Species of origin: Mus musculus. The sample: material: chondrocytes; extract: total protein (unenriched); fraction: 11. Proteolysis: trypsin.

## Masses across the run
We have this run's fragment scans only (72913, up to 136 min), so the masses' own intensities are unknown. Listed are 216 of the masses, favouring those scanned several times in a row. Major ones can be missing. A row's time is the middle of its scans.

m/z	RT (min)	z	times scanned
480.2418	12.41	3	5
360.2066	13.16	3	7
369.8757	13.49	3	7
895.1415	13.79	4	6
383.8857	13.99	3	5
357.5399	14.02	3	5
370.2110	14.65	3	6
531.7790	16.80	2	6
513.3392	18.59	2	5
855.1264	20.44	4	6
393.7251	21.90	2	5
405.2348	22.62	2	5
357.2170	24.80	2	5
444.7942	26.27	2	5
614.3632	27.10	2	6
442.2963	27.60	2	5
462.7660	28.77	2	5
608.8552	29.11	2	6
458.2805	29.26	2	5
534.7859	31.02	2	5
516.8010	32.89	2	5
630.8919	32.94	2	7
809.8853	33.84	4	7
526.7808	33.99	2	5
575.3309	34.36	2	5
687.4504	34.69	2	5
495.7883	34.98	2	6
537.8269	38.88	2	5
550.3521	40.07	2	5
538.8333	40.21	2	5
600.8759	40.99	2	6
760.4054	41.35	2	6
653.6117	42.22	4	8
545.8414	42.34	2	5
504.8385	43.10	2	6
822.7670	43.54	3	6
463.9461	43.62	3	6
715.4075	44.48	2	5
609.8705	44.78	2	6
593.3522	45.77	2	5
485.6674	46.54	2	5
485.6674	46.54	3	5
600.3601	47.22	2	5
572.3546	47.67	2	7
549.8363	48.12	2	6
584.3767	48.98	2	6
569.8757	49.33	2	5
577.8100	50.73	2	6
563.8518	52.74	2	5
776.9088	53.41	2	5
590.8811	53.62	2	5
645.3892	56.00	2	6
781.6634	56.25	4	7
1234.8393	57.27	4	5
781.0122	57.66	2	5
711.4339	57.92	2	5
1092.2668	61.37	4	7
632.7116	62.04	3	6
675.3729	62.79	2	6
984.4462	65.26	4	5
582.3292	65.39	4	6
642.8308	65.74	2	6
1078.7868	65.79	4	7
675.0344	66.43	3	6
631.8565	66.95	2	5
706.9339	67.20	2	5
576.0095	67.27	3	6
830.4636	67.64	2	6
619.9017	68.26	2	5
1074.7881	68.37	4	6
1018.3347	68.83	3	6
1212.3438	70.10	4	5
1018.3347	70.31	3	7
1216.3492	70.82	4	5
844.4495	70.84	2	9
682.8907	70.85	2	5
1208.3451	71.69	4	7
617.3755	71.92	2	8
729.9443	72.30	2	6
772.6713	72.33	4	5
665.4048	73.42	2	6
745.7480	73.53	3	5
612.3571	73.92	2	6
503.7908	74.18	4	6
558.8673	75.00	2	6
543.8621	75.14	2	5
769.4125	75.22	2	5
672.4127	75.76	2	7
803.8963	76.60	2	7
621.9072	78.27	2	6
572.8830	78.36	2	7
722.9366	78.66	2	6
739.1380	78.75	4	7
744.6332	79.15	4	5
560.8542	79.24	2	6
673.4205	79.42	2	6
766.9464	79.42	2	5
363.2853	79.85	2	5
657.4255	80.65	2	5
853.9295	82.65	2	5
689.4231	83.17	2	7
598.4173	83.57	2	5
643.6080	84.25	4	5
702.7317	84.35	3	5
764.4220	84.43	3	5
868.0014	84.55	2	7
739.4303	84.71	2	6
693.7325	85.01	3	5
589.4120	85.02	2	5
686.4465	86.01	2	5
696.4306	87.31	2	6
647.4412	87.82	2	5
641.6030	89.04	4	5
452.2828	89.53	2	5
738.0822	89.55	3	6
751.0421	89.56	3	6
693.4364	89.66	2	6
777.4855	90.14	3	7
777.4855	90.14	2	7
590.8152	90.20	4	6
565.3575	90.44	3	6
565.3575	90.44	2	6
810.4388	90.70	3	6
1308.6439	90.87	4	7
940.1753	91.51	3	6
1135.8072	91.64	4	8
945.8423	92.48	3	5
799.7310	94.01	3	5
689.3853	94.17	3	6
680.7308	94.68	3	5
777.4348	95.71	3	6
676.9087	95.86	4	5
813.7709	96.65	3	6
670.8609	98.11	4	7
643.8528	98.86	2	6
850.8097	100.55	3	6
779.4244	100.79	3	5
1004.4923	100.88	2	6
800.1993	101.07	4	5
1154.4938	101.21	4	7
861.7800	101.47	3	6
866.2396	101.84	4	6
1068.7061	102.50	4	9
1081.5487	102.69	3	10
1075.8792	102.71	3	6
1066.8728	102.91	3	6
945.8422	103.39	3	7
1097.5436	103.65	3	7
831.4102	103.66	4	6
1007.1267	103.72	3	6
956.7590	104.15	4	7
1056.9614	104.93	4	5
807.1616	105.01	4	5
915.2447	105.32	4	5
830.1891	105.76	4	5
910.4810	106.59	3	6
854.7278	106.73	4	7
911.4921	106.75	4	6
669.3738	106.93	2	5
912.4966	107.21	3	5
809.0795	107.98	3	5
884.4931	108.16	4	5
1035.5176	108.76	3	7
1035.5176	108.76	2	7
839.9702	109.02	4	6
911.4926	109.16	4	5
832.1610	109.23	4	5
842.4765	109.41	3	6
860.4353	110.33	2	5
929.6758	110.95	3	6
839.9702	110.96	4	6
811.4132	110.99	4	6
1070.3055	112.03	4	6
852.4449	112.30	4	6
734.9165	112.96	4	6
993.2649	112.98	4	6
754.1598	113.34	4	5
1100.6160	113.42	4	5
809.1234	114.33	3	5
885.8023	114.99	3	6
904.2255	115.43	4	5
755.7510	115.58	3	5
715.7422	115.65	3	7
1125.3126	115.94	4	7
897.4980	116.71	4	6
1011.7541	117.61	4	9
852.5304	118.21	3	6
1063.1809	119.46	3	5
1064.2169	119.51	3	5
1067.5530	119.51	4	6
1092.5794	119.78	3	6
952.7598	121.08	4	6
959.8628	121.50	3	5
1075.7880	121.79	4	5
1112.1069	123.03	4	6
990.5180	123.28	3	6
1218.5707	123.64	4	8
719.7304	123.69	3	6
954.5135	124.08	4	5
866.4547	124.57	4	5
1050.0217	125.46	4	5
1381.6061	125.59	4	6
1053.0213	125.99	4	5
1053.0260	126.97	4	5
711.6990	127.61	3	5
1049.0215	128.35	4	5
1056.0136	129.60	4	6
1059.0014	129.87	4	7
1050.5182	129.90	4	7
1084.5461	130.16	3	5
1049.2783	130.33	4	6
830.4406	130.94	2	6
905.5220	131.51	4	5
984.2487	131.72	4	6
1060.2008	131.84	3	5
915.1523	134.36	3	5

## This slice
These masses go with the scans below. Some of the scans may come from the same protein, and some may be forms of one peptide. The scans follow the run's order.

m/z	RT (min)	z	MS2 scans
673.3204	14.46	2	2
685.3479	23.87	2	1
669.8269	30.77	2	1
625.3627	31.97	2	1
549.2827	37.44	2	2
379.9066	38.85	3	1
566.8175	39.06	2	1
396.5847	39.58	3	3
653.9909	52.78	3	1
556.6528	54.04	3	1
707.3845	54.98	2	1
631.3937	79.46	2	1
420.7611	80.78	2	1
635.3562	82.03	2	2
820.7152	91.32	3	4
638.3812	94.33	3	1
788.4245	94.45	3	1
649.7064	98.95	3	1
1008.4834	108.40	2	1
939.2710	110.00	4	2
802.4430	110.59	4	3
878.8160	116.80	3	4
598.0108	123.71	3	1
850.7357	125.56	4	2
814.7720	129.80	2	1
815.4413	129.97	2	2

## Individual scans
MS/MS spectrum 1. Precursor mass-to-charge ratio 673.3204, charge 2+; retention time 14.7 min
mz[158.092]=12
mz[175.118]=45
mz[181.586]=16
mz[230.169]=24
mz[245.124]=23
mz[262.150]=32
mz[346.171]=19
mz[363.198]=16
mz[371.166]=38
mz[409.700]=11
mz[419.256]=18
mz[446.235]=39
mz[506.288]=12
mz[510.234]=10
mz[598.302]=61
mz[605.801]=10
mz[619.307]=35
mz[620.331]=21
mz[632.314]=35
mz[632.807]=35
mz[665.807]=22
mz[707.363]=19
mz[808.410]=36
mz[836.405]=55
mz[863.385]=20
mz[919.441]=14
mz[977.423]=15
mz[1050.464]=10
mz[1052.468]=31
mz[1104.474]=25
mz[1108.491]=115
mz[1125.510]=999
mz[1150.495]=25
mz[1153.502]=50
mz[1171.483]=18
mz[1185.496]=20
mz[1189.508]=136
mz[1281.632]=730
Identified fragments:
y1 +R: 175.118
y2 +S: 262.150
y3 +T: 363.198
y4 +M(+15.99): 510.234
b1 +(+304.21)-N: 419.256
b2 +S: 506.288
b3 +N: 620.331
b4 +S: 707.363
b5 +E: 836.405
y1-17: 158.092
y2-17: 245.124
y3-17: 346.171
y4-64: 446.235
y8-64: 863.385
b6-64: 919.441
b8-18: 1153.502
a5: 808.410
Top hit: (+304.21)-NSNSEM(+15.99)TSR
Estimated probability: 90%
Could also be: -

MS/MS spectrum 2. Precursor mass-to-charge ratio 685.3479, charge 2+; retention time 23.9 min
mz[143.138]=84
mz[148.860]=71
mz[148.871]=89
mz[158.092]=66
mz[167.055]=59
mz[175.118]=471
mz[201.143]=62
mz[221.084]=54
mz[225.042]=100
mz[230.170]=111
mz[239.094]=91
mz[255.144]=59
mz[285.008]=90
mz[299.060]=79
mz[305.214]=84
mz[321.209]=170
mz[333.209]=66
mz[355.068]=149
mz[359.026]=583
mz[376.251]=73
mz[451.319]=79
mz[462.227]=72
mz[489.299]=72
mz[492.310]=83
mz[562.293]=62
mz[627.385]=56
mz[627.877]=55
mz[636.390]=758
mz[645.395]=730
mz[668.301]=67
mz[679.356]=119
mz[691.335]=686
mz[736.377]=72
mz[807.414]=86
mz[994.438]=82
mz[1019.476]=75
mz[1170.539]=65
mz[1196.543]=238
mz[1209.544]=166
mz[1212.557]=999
Identified fragments:
y1 +R: 175.118
y4 +ATD: 462.227
y7 +GAT: 691.335
y10 +STD: 994.438
b1 +(+304.21)-A: 376.251
b4 +STD: 679.356
b5 +G: 736.377
b6 +A: 807.414
y1-17: 158.092
tag ion: 305.214
Top hit: (+304.21)-ASTDGATATDR
Estimated probability: 99%
Could also be: -

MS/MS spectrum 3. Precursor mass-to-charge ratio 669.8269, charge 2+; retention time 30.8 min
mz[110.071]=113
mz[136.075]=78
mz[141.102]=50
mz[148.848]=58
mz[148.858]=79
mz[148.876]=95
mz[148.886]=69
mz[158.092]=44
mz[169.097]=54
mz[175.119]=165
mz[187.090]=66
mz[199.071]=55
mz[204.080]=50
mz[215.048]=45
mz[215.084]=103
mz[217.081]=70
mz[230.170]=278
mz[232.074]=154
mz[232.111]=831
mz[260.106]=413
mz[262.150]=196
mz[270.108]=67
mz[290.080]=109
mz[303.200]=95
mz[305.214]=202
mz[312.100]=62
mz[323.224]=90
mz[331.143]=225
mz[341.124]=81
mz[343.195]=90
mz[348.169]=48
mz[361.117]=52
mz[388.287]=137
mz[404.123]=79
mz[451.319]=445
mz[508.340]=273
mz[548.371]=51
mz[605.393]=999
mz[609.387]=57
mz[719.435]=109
Identified fragments:
y1 +K(+304.21): 451.319
y2 +G: 508.340
y3 +P: 605.393
y4 +N: 719.435
b2 +C(+57.02)V: 260.106
b3 +A: 331.143
a2: 232.111
internal-AC(+57.02)-28: 204.080
internal-AC(+57.02): 232.074
internal-C(+57.02)E: 290.080
internal-AC(+57.02)E: 361.117
internal-C(+57.02)EN: 404.123
tag ion: 305.214
Top hit: C(+57.02)VAC(+57.02)ENPGK(+304.21)
Estimated probability: 99%
Could also be: -

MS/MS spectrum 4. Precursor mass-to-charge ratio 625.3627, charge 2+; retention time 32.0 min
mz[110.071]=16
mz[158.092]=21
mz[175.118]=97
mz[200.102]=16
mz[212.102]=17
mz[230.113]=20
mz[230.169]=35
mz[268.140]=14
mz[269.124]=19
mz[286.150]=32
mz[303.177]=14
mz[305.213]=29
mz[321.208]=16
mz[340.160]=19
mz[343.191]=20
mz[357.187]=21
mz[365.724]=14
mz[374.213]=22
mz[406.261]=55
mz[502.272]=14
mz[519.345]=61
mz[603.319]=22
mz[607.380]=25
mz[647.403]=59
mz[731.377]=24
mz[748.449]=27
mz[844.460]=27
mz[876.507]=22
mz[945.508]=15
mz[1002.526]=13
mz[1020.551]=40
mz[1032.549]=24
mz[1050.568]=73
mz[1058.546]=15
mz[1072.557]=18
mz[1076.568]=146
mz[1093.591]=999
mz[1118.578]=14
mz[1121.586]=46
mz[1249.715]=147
Identified fragments:
y1 +R: 175.118
y2 +Q: 303.177
y3 +A: 374.213
y4 +Q: 502.272
y5 +T: 603.319
y6 +Q: 731.377
y7 +I: 844.460
b1 +(+304.21)-T: 406.261
b2 +I: 519.345
b3 +Q: 647.403
b4 +T: 748.449
b5 +Q: 876.507
y1-17: 158.092
y2-17: 286.150
y3-17: 357.187
precursor: 1249.715
tag ion: 305.213
Top hit: (+304.21)-TIQTQAQR
Estimated probability: 99%
Could also be: -

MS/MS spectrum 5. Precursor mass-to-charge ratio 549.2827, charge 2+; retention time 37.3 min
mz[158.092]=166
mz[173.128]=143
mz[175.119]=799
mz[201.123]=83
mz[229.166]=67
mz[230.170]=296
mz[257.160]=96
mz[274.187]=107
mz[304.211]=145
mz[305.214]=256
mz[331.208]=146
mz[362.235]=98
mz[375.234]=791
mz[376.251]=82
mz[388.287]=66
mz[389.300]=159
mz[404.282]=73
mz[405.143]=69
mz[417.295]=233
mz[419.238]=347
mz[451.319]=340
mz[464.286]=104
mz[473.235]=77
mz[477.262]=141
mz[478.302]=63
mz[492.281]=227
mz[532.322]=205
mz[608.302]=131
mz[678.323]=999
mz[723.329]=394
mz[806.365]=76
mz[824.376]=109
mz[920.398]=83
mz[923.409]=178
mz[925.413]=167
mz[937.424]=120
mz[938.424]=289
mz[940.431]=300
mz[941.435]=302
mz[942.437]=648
Identified fragments:
y1 +R: 175.119
y2 +V: 274.187
y3 +T: 375.234
y6 +GMD: 678.323
b2 +(+304.21)-DG: 477.262
b3 +M: 608.302
b4 +D: 723.329
b5 +T: 824.376
y1-17: 158.092
y2-17: 257.160
y4-17: 473.235
b5-18: 806.365
internal-TV-28: 173.128
internal-TV: 201.123
internal-GMDT: 405.143
tag ion: 305.214
Top hit: (+304.21)-DGMDTVR
Estimated probability: 99%
Could also be: -

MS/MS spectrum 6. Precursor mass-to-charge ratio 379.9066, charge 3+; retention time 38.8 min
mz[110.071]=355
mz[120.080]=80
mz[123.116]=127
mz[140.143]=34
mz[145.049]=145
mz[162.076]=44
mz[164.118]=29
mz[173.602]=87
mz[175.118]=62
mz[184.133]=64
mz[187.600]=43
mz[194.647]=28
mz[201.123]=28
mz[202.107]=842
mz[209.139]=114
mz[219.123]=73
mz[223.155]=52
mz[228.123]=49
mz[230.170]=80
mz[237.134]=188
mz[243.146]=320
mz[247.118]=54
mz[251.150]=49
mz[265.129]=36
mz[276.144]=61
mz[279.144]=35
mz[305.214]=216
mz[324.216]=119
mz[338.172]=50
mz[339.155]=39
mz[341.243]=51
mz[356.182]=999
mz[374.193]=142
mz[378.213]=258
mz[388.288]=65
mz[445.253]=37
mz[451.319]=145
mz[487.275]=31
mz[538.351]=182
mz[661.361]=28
Identified fragments:
y1 +K(+304.21): 451.319
y2 +S: 538.351
b2 +HV: 237.134
b3 +H: 374.193
b3^2+: 187.600
b4 +L: 487.275
b2-18: 219.123
b3-18: 356.182
a2: 209.139
internal-LS: 201.123
internal-HL-28: 223.155
internal-HL: 251.150
immonium H: 110.071
tag ion: 305.214
Top hit: HVHLLSK(+304.21)
Estimated probability: 98%
Could also be: -

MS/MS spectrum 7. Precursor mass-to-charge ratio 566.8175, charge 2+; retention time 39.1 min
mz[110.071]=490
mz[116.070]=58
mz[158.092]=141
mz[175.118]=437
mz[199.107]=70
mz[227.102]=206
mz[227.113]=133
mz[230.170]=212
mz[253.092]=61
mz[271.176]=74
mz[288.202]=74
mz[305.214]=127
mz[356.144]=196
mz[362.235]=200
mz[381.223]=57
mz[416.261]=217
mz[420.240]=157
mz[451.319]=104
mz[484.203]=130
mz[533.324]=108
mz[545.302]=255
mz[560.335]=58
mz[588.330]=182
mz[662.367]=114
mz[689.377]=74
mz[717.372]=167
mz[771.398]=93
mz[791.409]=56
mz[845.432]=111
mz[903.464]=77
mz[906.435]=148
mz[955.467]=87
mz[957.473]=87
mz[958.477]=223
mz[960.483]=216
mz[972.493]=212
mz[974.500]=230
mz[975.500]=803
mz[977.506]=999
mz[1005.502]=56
Identified fragments:
y1 +R: 175.118
y2 +L: 288.202
y3 +Q: 416.261
y4 +E: 545.302
y6 +PE: 771.398
b1 +(+304.21)-G: 362.235
b3 +PE: 588.330
b4 +E: 717.372
b5 +Q: 845.432
y1-17: 158.092
y2-17: 271.176
a3: 560.335
a4: 689.377
internal-PEE: 356.144
internal-PEEQ: 484.203
tag ion: 305.214
Top hit: (+304.21)-GPEEQLR
Estimated probability: 99%
Could also be: -

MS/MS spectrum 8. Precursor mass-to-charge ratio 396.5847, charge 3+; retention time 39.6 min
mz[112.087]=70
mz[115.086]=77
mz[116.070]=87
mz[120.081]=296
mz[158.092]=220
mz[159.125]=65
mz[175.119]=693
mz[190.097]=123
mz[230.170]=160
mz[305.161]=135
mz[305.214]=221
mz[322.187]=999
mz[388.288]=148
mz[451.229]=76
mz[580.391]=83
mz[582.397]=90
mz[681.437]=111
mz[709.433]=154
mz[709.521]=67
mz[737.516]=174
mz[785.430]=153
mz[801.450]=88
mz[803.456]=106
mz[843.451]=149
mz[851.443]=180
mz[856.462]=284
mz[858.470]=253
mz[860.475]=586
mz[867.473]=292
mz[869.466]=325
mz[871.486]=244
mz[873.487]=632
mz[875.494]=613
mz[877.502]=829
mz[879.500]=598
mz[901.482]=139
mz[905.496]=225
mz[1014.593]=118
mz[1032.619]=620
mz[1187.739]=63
Identified fragments: -
Top hit: none found

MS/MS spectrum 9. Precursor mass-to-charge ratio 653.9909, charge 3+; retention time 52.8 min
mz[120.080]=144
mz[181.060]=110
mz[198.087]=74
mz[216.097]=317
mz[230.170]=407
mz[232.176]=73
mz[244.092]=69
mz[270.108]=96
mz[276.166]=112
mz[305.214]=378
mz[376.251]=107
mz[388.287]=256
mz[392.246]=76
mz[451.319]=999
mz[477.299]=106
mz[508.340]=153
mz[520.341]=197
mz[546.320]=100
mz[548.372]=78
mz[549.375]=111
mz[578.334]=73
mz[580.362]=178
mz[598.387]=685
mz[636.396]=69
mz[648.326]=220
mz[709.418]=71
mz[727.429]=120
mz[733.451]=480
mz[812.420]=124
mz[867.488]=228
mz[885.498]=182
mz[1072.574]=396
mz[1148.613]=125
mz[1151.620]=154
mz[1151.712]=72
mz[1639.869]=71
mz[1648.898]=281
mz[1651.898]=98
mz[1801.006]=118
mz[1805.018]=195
Identified fragments:
y1 +K(+304.21): 451.319
y2 +F: 598.387
y3 +E: 727.429
y5 +GT: 885.498
b2 +SQ: 216.097
y3-18: 709.418
y5-18: 867.488
b2-18: 198.087
immonium F: 120.080
tag ion: 305.214
Top hit: SQSNESAGSQVGTEFK(+304.21)
Estimated probability: 90%
Could also be: -

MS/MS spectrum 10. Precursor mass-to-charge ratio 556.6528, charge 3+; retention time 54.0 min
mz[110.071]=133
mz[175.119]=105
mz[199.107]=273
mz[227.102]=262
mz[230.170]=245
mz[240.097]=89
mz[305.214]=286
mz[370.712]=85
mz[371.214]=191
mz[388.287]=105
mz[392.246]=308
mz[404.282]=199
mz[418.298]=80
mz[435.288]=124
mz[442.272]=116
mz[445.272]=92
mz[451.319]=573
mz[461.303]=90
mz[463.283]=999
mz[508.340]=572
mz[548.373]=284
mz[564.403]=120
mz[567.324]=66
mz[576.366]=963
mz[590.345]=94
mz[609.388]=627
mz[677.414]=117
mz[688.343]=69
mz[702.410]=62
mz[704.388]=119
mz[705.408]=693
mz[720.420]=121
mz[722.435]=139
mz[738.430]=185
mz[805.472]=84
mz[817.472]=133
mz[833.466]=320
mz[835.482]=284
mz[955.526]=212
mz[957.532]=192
Identified fragments:
y1 +K(+304.21): 451.319
y2 +G: 508.340
y3 +T: 609.388
y4 +E: 738.430
y5 +P: 835.482
b1 +(+304.21)-S: 392.246
b2 +A: 463.283
b3 +L: 576.366
b4 +E: 705.408
b5 +Q: 833.466
y4-18: 720.420
y5-18: 817.472
b2-18: 445.272
a2: 435.288
a3: 548.373
a4: 677.414
a5: 805.472
internal-PE-28: 199.107
internal-PE: 227.102
tag ion: 305.214
Top hit: (+304.21)-SALEQPETGK(+304.21)
Estimated probability: 99%
Could also be: -

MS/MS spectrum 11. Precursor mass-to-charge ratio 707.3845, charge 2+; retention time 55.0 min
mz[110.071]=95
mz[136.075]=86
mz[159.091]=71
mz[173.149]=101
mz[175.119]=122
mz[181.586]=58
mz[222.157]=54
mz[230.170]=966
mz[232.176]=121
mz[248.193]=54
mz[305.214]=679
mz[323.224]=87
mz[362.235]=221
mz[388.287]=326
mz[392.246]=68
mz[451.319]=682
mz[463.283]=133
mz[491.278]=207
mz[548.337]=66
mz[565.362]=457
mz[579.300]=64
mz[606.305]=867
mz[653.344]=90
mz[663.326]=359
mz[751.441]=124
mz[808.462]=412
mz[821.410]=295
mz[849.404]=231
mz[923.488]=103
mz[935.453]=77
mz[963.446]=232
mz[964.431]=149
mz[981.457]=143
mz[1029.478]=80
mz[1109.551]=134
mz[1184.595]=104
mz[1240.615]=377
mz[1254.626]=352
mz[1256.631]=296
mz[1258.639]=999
Identified fragments:
y1 +K(+304.21): 451.319
y2 +N: 565.362
y3 +W: 751.441
y4 +G: 808.462
y5 +D: 923.488
b1 +(+304.21)-G: 362.235
b2 +E: 491.278
b3 +D: 606.305
b4 +G: 663.326
b5 +W: 849.404
b6 +N: 963.446
y2-17: 548.337
a2: 463.283
a5: 821.410
a6: 935.453
immonium W: 159.091
tag ion: 305.214
Top hit: (+304.21)-GEDGWNK(+304.21)
Estimated probability: 99%
Could also be: -

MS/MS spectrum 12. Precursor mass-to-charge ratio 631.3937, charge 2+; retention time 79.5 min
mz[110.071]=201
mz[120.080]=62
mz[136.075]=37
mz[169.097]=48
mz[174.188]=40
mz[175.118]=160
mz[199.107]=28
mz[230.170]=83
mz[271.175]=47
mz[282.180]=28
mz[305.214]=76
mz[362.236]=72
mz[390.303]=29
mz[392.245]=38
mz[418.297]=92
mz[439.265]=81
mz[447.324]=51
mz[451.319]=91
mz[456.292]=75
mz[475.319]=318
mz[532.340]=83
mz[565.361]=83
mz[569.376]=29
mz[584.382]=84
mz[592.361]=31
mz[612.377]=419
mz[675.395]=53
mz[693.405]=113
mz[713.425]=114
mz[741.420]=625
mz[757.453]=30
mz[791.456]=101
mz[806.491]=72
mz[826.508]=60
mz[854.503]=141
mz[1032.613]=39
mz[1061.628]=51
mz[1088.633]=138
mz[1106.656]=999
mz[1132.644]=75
Identified fragments:
y1 +R: 175.118
y4 +PAI: 456.292
y5 +L: 569.376
y7 +ST: 757.453
b1 +(+304.21)-S: 392.245
b3 +LS: 592.361
b4 +T: 693.405
b5 +L: 806.491
y2-17: 271.175
y4-17: 439.265
b4-18: 675.395
tag ion: 305.214
Top hit: (+304.21)-SLSTLPAIR
Estimated probability: 90%
Could also be: -

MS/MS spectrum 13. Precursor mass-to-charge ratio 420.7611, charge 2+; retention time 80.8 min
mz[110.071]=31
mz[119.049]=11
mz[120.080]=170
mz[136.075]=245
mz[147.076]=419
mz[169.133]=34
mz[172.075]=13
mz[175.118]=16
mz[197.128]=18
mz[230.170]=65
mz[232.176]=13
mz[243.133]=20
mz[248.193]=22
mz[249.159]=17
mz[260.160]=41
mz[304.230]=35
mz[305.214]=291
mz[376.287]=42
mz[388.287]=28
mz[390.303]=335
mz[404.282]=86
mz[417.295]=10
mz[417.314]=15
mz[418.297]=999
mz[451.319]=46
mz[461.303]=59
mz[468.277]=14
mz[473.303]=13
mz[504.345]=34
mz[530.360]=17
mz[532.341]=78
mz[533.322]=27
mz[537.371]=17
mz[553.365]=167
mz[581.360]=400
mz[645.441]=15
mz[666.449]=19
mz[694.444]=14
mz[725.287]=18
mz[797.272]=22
Identified fragments: -
Top hit: none found

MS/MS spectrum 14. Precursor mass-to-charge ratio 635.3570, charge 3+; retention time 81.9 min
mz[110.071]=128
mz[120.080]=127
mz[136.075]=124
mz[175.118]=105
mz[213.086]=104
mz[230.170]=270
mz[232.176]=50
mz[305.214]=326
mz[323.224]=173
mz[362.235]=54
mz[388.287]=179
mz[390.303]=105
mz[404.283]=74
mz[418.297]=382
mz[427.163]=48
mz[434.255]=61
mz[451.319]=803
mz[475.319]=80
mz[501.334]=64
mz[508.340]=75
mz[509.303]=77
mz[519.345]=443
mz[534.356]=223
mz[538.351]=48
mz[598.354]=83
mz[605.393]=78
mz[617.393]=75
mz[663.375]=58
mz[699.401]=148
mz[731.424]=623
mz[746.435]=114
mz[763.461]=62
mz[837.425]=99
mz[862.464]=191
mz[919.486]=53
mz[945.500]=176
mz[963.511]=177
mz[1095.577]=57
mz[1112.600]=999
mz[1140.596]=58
Identified fragments:
y1 +K(+304.21): 451.319
y2 +M(+15.99): 598.354
y3 +T: 699.401
b1 +(+304.21)-I: 418.297
b2 +T: 519.345
b4 +PD: 731.424
b5 +M: 862.464
b6 +T: 963.511
y2-64: 534.356
y4-64: 763.461
b2-18: 501.334
b6-18: 945.500
a1: 390.303
internal-PD: 213.086
tag ion: 305.214
Top hit: (+304.21)-ITPDMTLQTM(+15.99)K(+304.21) isolated at M+1
Estimated probability: 99%
Could also be: -

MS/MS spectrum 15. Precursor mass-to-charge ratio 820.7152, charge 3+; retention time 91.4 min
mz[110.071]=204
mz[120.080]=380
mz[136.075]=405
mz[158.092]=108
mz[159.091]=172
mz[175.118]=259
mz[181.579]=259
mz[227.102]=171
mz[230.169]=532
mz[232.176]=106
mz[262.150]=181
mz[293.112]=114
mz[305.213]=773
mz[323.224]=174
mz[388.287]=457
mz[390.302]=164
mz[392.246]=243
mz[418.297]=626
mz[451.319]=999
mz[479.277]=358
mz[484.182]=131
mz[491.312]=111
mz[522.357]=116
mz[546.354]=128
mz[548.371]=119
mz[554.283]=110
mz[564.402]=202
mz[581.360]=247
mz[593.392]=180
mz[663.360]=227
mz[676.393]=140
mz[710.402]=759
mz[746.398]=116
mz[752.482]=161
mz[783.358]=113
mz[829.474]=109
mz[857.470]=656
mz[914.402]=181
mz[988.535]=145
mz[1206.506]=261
Identified fragments:
y1 +R: 175.118
y2 +S: 262.150
y7: 783.358
y8 +M: 914.402
y10 +YE: 1206.506
b1 +(+304.21)-S: 392.246
b2 +S: 479.277
b4 +PS: 663.360
y1-17: 158.092
b5-18: 746.398
immonium F: 120.080
immonium Y: 136.075
tag ion: 305.213
Top hit: (+304.21)-SSPSTSGQAFYEMASFSESR
Estimated probability: 90%
Could also be: -

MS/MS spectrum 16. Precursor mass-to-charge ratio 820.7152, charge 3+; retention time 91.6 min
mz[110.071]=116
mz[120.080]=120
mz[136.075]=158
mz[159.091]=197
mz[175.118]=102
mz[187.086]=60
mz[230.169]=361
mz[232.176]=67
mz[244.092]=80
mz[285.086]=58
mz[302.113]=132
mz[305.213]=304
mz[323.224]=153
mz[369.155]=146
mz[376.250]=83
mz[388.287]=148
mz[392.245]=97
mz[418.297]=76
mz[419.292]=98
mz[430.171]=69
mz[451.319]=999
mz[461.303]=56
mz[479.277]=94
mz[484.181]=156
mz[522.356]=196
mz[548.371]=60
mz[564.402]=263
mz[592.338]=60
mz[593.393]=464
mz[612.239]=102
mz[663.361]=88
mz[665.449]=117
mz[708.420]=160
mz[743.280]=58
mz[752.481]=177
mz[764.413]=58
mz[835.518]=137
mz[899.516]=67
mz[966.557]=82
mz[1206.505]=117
The same precursor as scan 15 and at about the same time. Shared peaks include that scan's b1, b2, b4, y1 and y10.
Identified fragments:
y1 +R: 175.118
y10: 1206.505
b1 +(+304.21)-S: 392.245
b2 +S: 479.277
b4 +PS: 663.361
b5 +T: 764.413
immonium F: 120.080
immonium Y: 136.075
tag ion: 305.213
Top hit: (+304.21)-SSPSTSGQAFYEMASFSESR
Estimated probability: 80%
Could also be: none of these, 20%

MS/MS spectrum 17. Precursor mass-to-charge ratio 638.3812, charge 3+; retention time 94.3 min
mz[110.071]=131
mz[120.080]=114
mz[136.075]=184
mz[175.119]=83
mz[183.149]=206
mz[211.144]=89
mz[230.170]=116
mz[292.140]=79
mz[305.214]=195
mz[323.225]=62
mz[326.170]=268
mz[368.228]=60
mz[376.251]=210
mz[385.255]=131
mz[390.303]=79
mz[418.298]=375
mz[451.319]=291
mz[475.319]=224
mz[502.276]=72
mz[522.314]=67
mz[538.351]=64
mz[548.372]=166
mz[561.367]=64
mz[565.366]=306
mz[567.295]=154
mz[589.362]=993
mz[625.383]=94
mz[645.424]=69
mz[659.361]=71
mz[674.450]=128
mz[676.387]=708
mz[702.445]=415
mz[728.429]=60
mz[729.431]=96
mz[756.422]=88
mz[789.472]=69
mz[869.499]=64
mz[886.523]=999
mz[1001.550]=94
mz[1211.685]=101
Identified fragments:
y1 +R: 175.119
y3 +PL: 385.255
y4 +H: 522.314
y6 +PG: 676.387
y7 +L: 789.472
y8 +P: 886.523
y9 +D: 1001.550
y11 +PL: 1211.685
b1 +(+304.21)-A: 376.251
b2 +V: 475.319
b3 +N: 589.362
b4 +I: 702.445
y3-17: 368.228
y6-17: 659.361
y8-17: 869.499
b12-17^2+: 756.422
a3: 561.367
a4: 674.450
internal-IP-28: 183.149
internal-IP: 211.144
internal-PGH: 292.140
internal-PLD: 326.170
internal-PLPGH: 502.276
immonium H: 110.071
tag ion: 305.214
Top hit: (+304.21)-AVNIPLDPLPGHPLR
Estimated probability: 99%
Could also be: -

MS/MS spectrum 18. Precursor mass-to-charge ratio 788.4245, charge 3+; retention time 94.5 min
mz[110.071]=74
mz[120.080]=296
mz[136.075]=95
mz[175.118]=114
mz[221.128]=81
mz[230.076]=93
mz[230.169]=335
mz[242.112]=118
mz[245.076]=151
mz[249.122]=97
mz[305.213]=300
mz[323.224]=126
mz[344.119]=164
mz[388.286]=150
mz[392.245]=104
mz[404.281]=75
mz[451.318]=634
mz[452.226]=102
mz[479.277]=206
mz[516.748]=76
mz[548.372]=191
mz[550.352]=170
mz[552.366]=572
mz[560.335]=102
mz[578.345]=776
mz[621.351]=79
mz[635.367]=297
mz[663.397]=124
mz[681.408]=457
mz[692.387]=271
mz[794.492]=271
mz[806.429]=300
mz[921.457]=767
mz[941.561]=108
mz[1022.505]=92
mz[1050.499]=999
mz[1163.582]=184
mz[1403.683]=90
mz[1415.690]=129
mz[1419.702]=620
Identified fragments:
y1 +K(+304.21): 451.318
y2 +T: 552.366
y3 +E: 681.408
y4 +L: 794.492
y5 +F: 941.561
b1 +(+304.21)-S: 392.245
b2 +S: 479.277
b3 +V: 578.345
b4 +G: 635.367
b5 +G: 692.387
b6 +N: 806.429
b7 +D: 921.457
b8 +E: 1050.499
b9 +L: 1163.582
y3-18: 663.397
b3-18: 560.335
a3: 550.352
a8: 1022.505
internal-TF-28: 221.128
internal-ND: 230.076
internal-DE: 245.076
internal-TF: 249.122
internal-GGND: 344.119
immonium F: 120.080
tag ion: 305.213
Top hit: (+304.21)-SSVGGNDELSATFLETK(+304.21)
Estimated probability: 99%
Could also be: -

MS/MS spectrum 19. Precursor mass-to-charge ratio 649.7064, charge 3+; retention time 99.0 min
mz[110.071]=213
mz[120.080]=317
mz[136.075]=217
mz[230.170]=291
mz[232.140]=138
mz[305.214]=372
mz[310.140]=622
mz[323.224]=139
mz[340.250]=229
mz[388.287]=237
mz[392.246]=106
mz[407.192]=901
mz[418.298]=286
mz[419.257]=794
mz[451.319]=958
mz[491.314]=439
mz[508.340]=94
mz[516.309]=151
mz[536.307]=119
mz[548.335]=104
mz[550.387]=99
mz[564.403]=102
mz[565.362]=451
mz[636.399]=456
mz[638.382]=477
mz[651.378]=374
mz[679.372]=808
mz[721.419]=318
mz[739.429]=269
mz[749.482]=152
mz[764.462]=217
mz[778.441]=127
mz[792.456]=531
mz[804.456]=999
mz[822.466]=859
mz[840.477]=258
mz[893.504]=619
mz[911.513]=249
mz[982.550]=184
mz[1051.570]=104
Identified fragments:
y1 +K(+304.21): 451.319
y2 +N: 565.362
y3 +A: 636.399
y4 +L: 749.482
y12^2+: 778.441
b1 +(+304.21)-S: 392.246
b2 +V: 491.314
b3 +F: 638.382
b4 +T: 739.429
b5 +T: 840.477
b6 +A: 911.513
b7 +A: 982.550
y2-17: 548.335
b4-18: 721.419
b5-18: 822.466
b6-18: 893.504
b8-18: 1051.570
immonium F: 120.080
tag ion: 305.214
Top hit: (+304.21)-SVFTTAASELANK(+304.21)
Estimated probability: 99%
Could also be: -

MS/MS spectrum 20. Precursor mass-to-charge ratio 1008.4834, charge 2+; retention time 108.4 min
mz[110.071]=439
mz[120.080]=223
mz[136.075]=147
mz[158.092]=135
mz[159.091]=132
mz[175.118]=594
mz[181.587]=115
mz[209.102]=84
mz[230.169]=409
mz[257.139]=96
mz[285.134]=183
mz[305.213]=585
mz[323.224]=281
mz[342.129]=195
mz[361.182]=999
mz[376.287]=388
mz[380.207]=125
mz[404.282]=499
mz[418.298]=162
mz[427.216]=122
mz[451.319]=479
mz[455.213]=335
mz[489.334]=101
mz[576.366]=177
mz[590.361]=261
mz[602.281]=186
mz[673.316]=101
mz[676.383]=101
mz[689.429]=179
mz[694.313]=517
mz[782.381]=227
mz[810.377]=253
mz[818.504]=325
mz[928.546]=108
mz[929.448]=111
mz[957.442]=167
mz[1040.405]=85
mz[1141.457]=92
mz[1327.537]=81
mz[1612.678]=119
Identified fragments:
y1 +R: 175.118
y3 +GE: 361.182
y6 +FAD: 694.313
y9 +AC(+57.02)D: 1040.405
y10 +T: 1141.457
y11 +W: 1327.537
y13 +WV: 1612.678
b1 +(+304.21)-V: 404.282
b2 +W: 590.361
b3 +V: 689.429
y1-17: 158.092
a1: 376.287
immonium F: 120.080
immonium W: 159.091
tag ion: 305.213
Top hit: (+304.21)-VWVWTAC(+57.02)DFADGER
Estimated probability: 99%
Could also be: -

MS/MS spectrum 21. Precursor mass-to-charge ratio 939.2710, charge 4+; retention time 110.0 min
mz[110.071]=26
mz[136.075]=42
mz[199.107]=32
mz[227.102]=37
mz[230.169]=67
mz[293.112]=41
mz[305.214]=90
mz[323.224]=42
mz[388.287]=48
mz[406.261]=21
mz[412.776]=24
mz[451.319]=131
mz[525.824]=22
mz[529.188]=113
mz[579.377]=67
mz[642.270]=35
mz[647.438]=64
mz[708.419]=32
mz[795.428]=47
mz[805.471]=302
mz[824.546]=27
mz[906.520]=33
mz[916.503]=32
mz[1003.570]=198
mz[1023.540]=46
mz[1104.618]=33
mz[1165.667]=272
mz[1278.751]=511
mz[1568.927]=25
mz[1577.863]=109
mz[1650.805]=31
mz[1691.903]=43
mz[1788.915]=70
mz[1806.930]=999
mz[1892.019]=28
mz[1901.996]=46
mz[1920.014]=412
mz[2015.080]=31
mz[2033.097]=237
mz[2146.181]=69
Identified fragments:
y1 +K(+304.21): 451.319
y2 +Q: 579.377
y3 +E: 708.419
y4 +P: 805.471
y5 +T: 906.520
y6 +P: 1003.570
y7 +T: 1104.618
b2 +(+304.21)-SK(+304.21): 824.546
b2^2+: 412.776
b4^2+ +PE: 525.824
b5 +D: 1165.667
b6 +L: 1278.751
b9 +PSD: 1577.863
b10 +N: 1691.903
b11 +D: 1806.930
b12 +I: 1920.014
b13 +L: 2033.097
b14 +I: 2146.181
b11-18: 1788.915
b12-18: 1901.996
b13-18: 2015.080
a12: 1892.019
internal-TP: 199.107
internal-PE: 227.102
internal-YE: 293.112
internal-PSDND: 529.188
internal-PSDNDI: 642.270
immonium Y: 136.075
tag ion: 305.214
Top hit: (+304.21)-SK(+304.21)PEDLPSDNDILIVYELTPTPEQK(+304.21)
Estimated probability: 99%
Could also be: -

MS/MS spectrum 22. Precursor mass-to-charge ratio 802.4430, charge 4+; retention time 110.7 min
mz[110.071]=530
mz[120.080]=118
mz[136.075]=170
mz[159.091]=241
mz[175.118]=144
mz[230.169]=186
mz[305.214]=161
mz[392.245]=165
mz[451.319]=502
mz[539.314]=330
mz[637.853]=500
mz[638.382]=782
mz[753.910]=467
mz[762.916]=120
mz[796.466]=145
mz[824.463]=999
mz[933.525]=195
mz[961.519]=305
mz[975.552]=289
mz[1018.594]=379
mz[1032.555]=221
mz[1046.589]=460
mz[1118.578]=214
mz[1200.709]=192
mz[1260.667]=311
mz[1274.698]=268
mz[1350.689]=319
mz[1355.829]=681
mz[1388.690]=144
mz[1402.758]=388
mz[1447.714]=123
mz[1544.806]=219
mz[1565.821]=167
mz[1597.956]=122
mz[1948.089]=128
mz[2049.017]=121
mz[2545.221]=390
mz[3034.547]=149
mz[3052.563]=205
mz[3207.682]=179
Identified fragments:
y1 +R: 175.118
y9: 1355.829
y11 +EL: 1597.956
b1 +(+304.21)-S: 392.245
b2 +F: 539.314
b3 +V: 638.382
b4 +W: 824.463
b5 +H: 961.519
b6 +A: 1032.555
b8 +LD: 1260.667
a4: 796.466
a5: 933.525
immonium H: 110.071
immonium F: 120.080
immonium Y: 136.075
immonium W: 159.091
tag ion: 305.214
Top hit: (+304.21)-SFVWHALDYADELPK(+304.21)PEQLAIR
Estimated probability: 90%
Could also be: -

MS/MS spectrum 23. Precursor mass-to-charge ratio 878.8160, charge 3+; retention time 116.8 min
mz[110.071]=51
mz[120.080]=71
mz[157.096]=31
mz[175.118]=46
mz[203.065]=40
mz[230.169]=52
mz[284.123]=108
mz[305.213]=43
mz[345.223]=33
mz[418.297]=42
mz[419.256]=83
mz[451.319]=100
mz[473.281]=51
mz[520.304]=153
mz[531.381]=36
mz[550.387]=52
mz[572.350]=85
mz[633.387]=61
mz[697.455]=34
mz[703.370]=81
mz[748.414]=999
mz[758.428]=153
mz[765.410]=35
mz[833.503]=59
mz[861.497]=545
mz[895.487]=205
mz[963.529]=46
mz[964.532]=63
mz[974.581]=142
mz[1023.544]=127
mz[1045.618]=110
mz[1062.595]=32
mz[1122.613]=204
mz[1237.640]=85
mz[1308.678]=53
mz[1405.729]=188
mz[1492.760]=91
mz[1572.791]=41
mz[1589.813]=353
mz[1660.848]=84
Identified fragments:
y1 +R: 175.118
y3 +GL: 345.223
y4 +Q: 473.281
y5 +V: 572.350
y6 +W: 758.428
y7 +H: 895.487
y8 +Q: 1023.544
y9 +V: 1122.613
y10 +D: 1237.640
y11 +A: 1308.678
y12 +P: 1405.729
y12^2+: 703.370
y13 +S: 1492.760
y14 +P: 1589.813
y15 +A: 1660.848
b1 +(+304.21)-N: 419.256
b2 +T: 520.304
b3 +L: 633.387
b4 +D: 748.414
b5 +L: 861.497
b6 +I: 974.581
b7 +A: 1045.618
y14-17: 1572.791
a5: 833.503
internal-PAD: 284.123
immonium H: 110.071
tag ion: 305.213
Top hit: (+304.21)-NTLDLIAPSPADVQHWVQGLR
Estimated probability: 99%
Could also be: -

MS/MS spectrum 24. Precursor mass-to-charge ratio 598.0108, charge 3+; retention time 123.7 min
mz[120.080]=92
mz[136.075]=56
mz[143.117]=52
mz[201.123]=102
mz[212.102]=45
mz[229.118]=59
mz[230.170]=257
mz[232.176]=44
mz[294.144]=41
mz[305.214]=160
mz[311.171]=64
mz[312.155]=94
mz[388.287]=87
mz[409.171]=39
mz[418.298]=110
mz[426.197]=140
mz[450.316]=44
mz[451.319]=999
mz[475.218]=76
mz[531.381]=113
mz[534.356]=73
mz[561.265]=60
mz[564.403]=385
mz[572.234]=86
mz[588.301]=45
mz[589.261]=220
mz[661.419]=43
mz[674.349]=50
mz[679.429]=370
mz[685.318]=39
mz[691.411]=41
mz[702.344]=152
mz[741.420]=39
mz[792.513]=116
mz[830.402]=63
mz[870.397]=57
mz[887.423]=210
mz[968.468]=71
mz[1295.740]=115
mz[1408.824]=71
Identified fragments:
y1 +K(+304.21): 451.319
y2 +L: 564.403
y3 +D: 679.429
y4 +L: 792.513
b2 +NP: 212.102
b3 +V: 311.171
b4 +D: 426.197
b5 +Y: 589.261
b6 +I: 702.344
b7 +Q: 830.402
b8 +G: 887.423
y3-18: 661.419
b3-17: 294.144
b4-17: 409.171
b5-17: 572.234
b6-17: 685.318
b8-17: 870.397
a5: 561.265
a6: 674.349
internal-LD-28: 201.123
internal-LD: 229.118
internal-PVD: 312.155
internal-PVDY: 475.218
internal-PVDYI: 588.301
immonium Y: 136.075
tag ion: 305.214
Top hit: NPVDYIQGLLDLK(+304.21)
Estimated probability: 99%
Could also be: -

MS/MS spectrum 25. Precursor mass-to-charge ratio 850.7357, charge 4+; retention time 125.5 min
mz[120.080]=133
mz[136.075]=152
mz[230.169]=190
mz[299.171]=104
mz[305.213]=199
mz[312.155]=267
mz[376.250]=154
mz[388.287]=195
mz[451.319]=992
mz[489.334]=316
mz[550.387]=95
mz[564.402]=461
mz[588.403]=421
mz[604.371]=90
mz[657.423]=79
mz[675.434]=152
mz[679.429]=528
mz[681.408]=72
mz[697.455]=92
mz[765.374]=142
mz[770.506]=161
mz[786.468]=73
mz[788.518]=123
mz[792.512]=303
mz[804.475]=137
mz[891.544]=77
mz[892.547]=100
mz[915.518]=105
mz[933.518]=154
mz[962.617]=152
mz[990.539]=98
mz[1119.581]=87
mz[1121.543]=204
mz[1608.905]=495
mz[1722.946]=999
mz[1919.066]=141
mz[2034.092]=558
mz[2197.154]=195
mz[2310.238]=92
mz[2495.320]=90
Relative to scan 24, the neutral mass is about 1607.90 Da heavier. The peaks in common include scan 24's y1, y2, y3 and y4. Shifted by that mass: that scan's b3 to 1919.066 (b13 here), b4 to 2034.092 (b14 here), b5 to 2197.154 (b15 here), b6 to 2310.238 (b16 here), b8 to 2495.320 (b18 here).
Identified fragments:
y1 +K(+304.21): 451.319
y2 +L: 564.402
y3 +D: 679.429
y4 +L: 792.512
y6 +GL: 962.617
b1 +(+304.21)-A: 376.250
b2 +L: 489.334
b3 +V: 588.403
b4 +S: 675.434
b5 +E: 804.475
b6 +E: 933.518
b7 +G: 990.539
b8 +E: 1119.581
b10 +GK(+304.21): 1608.905
b11 +N: 1722.946
b13 +PV: 1919.066
b14 +D: 2034.092
b15 +Y: 2197.154
b16 +I: 2310.238
b18 +QG: 2495.320
b4-18: 657.423
b5-18: 786.468
internal-IQG: 299.171
internal-PVD: 312.155
internal-GK(+304.21)N: 604.371
immonium Y: 136.075
tag ion: 305.213
Top hit: (+304.21)-ALVSEEGEGK(+304.21)NPVDYIQGLLDLK(+304.21)
Estimated probability: 99%
Could also be: -

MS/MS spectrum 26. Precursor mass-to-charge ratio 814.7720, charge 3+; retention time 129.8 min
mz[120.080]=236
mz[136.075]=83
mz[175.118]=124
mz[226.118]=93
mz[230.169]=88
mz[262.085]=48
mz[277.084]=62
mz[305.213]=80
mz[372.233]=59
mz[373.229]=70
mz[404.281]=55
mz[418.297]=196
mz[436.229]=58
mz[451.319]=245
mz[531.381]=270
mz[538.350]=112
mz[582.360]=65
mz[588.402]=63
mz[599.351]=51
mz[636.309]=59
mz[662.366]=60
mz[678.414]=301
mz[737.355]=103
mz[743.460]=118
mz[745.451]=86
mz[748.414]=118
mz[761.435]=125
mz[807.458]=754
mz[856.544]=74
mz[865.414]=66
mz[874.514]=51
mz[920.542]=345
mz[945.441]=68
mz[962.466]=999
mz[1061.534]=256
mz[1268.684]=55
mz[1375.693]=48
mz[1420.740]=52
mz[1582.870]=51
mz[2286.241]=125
Identified fragments:
y1 +R: 175.118
y3 +NF: 436.229
y5 +AE: 636.309
y6 +T: 737.355
y7 +Q: 865.414
y8 +P: 962.466
y9 +V: 1061.534
y12 +SNI: 1375.693
b1 +(+304.21)-I: 418.297
b2 +I: 531.381
b3 +M(+15.99): 678.414
b4 +E: 807.458
b5 +L: 920.542
b8 +FSN: 1268.684
y8-17: 945.441
b4-64: 743.460
b5-64: 856.544
internal-PQ: 226.118
internal-M(+15.99)E: 277.084
immonium F: 120.080
tag ion: 305.213
Top hit: (+304.21)-IIM(+15.99)ELFSNIVPQTAENFR
Estimated probability: 99%
Could also be: -

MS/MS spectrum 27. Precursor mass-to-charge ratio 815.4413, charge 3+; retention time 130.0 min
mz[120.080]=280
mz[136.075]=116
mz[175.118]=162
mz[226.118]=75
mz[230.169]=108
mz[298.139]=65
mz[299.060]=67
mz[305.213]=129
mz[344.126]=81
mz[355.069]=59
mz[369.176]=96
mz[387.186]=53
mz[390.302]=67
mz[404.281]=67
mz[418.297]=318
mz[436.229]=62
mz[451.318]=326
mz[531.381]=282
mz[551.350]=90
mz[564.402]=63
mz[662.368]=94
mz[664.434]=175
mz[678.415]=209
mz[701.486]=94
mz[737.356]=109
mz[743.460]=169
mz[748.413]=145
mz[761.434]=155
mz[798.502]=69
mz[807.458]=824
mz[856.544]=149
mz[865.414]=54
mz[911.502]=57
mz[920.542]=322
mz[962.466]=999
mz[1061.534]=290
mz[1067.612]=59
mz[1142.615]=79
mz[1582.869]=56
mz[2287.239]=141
Identified fragments:
y1 +R: 175.118
y3 +NF: 436.229
y6 +TAE: 737.356
y7 +Q: 865.414
y8 +P: 962.466
y9 +V: 1061.534
b1 +(+304.21)-I: 418.297
b2 +I: 531.381
b3 +M(+15.99): 678.415
b4 +E: 807.458
b5 +L: 920.542
b6 +F: 1067.612
b4-64: 743.460
b5-64: 856.544
a1: 390.302
internal-PQ: 226.118
immonium F: 120.080
tag ion: 305.213
Top hit: (+304.21)-IIM(+15.99)ELFSNIVPQTAENFR isolated at M+2
Estimated probability: 99%
Could also be: -

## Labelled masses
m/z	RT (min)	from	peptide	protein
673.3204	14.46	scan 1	(+304.21)-NSNSEM(+15.99)TSR	Ranbp2
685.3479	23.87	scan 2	(+304.21)-ASTDGATATDR	Zc3h4
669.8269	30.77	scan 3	C(+57.02)VAC(+57.02)ENPGK(+304.21)	Ranbp2
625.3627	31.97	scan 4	(+304.21)-TIQTQAQR	Paf1
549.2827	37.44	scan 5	(+304.21)-DGMDTVR	Ranbp2
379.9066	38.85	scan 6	HVHLLSK(+304.21)	Plcd1
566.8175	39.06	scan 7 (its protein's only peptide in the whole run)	(+304.21)-GPEEQLR	Ntan1 (rests on one peptide)
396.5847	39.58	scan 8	no label	-
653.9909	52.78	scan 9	SQSNESAGSQVGTEFK(+304.21)	Ranbp2
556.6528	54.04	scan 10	(+304.21)-SALEQPETGK(+304.21)	Zc3h4
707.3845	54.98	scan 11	(+304.21)-GEDGWNK(+304.21)	Ranbp2
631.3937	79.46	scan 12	(+304.21)-SLSTLPAIR	Ranbp2
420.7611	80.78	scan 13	no label	-
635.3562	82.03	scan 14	(+304.21)-ITPDMTLQTM(+15.99)K(+304.21) isolated at M+1	Ranbp2
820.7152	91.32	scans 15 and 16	(+304.21)-SSPSTSGQAFYEMASFSESR	Plcd1
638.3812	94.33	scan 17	(+304.21)-AVNIPLDPLPGHPLR	Zc3h4
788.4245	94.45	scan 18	(+304.21)-SSVGGNDELSATFLETK(+304.21)	Ranbp2
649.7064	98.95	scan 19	(+304.21)-SVFTTAASELANK(+304.21)	Ranbp2
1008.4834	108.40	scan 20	(+304.21)-VWVWTAC(+57.02)DFADGER	Ranbp2
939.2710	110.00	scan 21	(+304.21)-SK(+304.21)PEDLPSDNDILIVYELTPTPEQK(+304.21)	Ranbp2
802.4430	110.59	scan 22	(+304.21)-SFVWHALDYADELPK(+304.21)PEQLAIR	Ranbp2
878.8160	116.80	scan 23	(+304.21)-NTLDLIAPSPADVQHWVQGLR	Plcd1
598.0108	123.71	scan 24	NPVDYIQGLLDLK(+304.21)	Cul3
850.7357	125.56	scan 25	(+304.21)-ALVSEEGEGK(+304.21)NPVDYIQGLLDLK(+304.21)	Cul3
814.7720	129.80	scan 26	(+304.21)-IIM(+15.99)ELFSNIVPQTAENFR	Ranbp2
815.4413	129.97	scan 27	(+304.21)-IIM(+15.99)ELFSNIVPQTAENFR isolated at M+2	Ranbp2

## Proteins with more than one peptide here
- Scans 1, 3, 5, 9, 11, 12, 14, 18, 19, 20, 21, 22, 26 and 27: 13 peptides of E3 SUMO-protein ligase RanBP2 (Ranbp2, Q9ERU9). These scans cover residues 143-149, 271-287, 446-454, 1134-1146, 1257-1278, 1489-1497, 1662-1677, 2223-2233, 2238-2251, 2393-2401, 2458-2482, 2909-2926 and 3023-3029 of its 3053 residues.
- Scans 2, 10 and 17: 3 peptides of Zinc finger CCCH domain-containing protein 4 (Zc3h4, Q6ZPZ3). These scans cover residues 943-957 and 1195-1215 of its 1304 residues.
- Scans 6, 15 and 23: 3 peptides of 1-phosphatidylinositol 4,5-bisphosphate phosphodiesterase delta-1 (Plcd1, Q8R3B1). These scans cover residues 106-126, 508-527 and 732-738 of its 756 residues. Scan 16 may belong here too.
- Scans 24 and 25: 2 peptides of Cullin-3 (Cul3, Q9JLV5). These scans cover residues 327-349 of its 768 residues.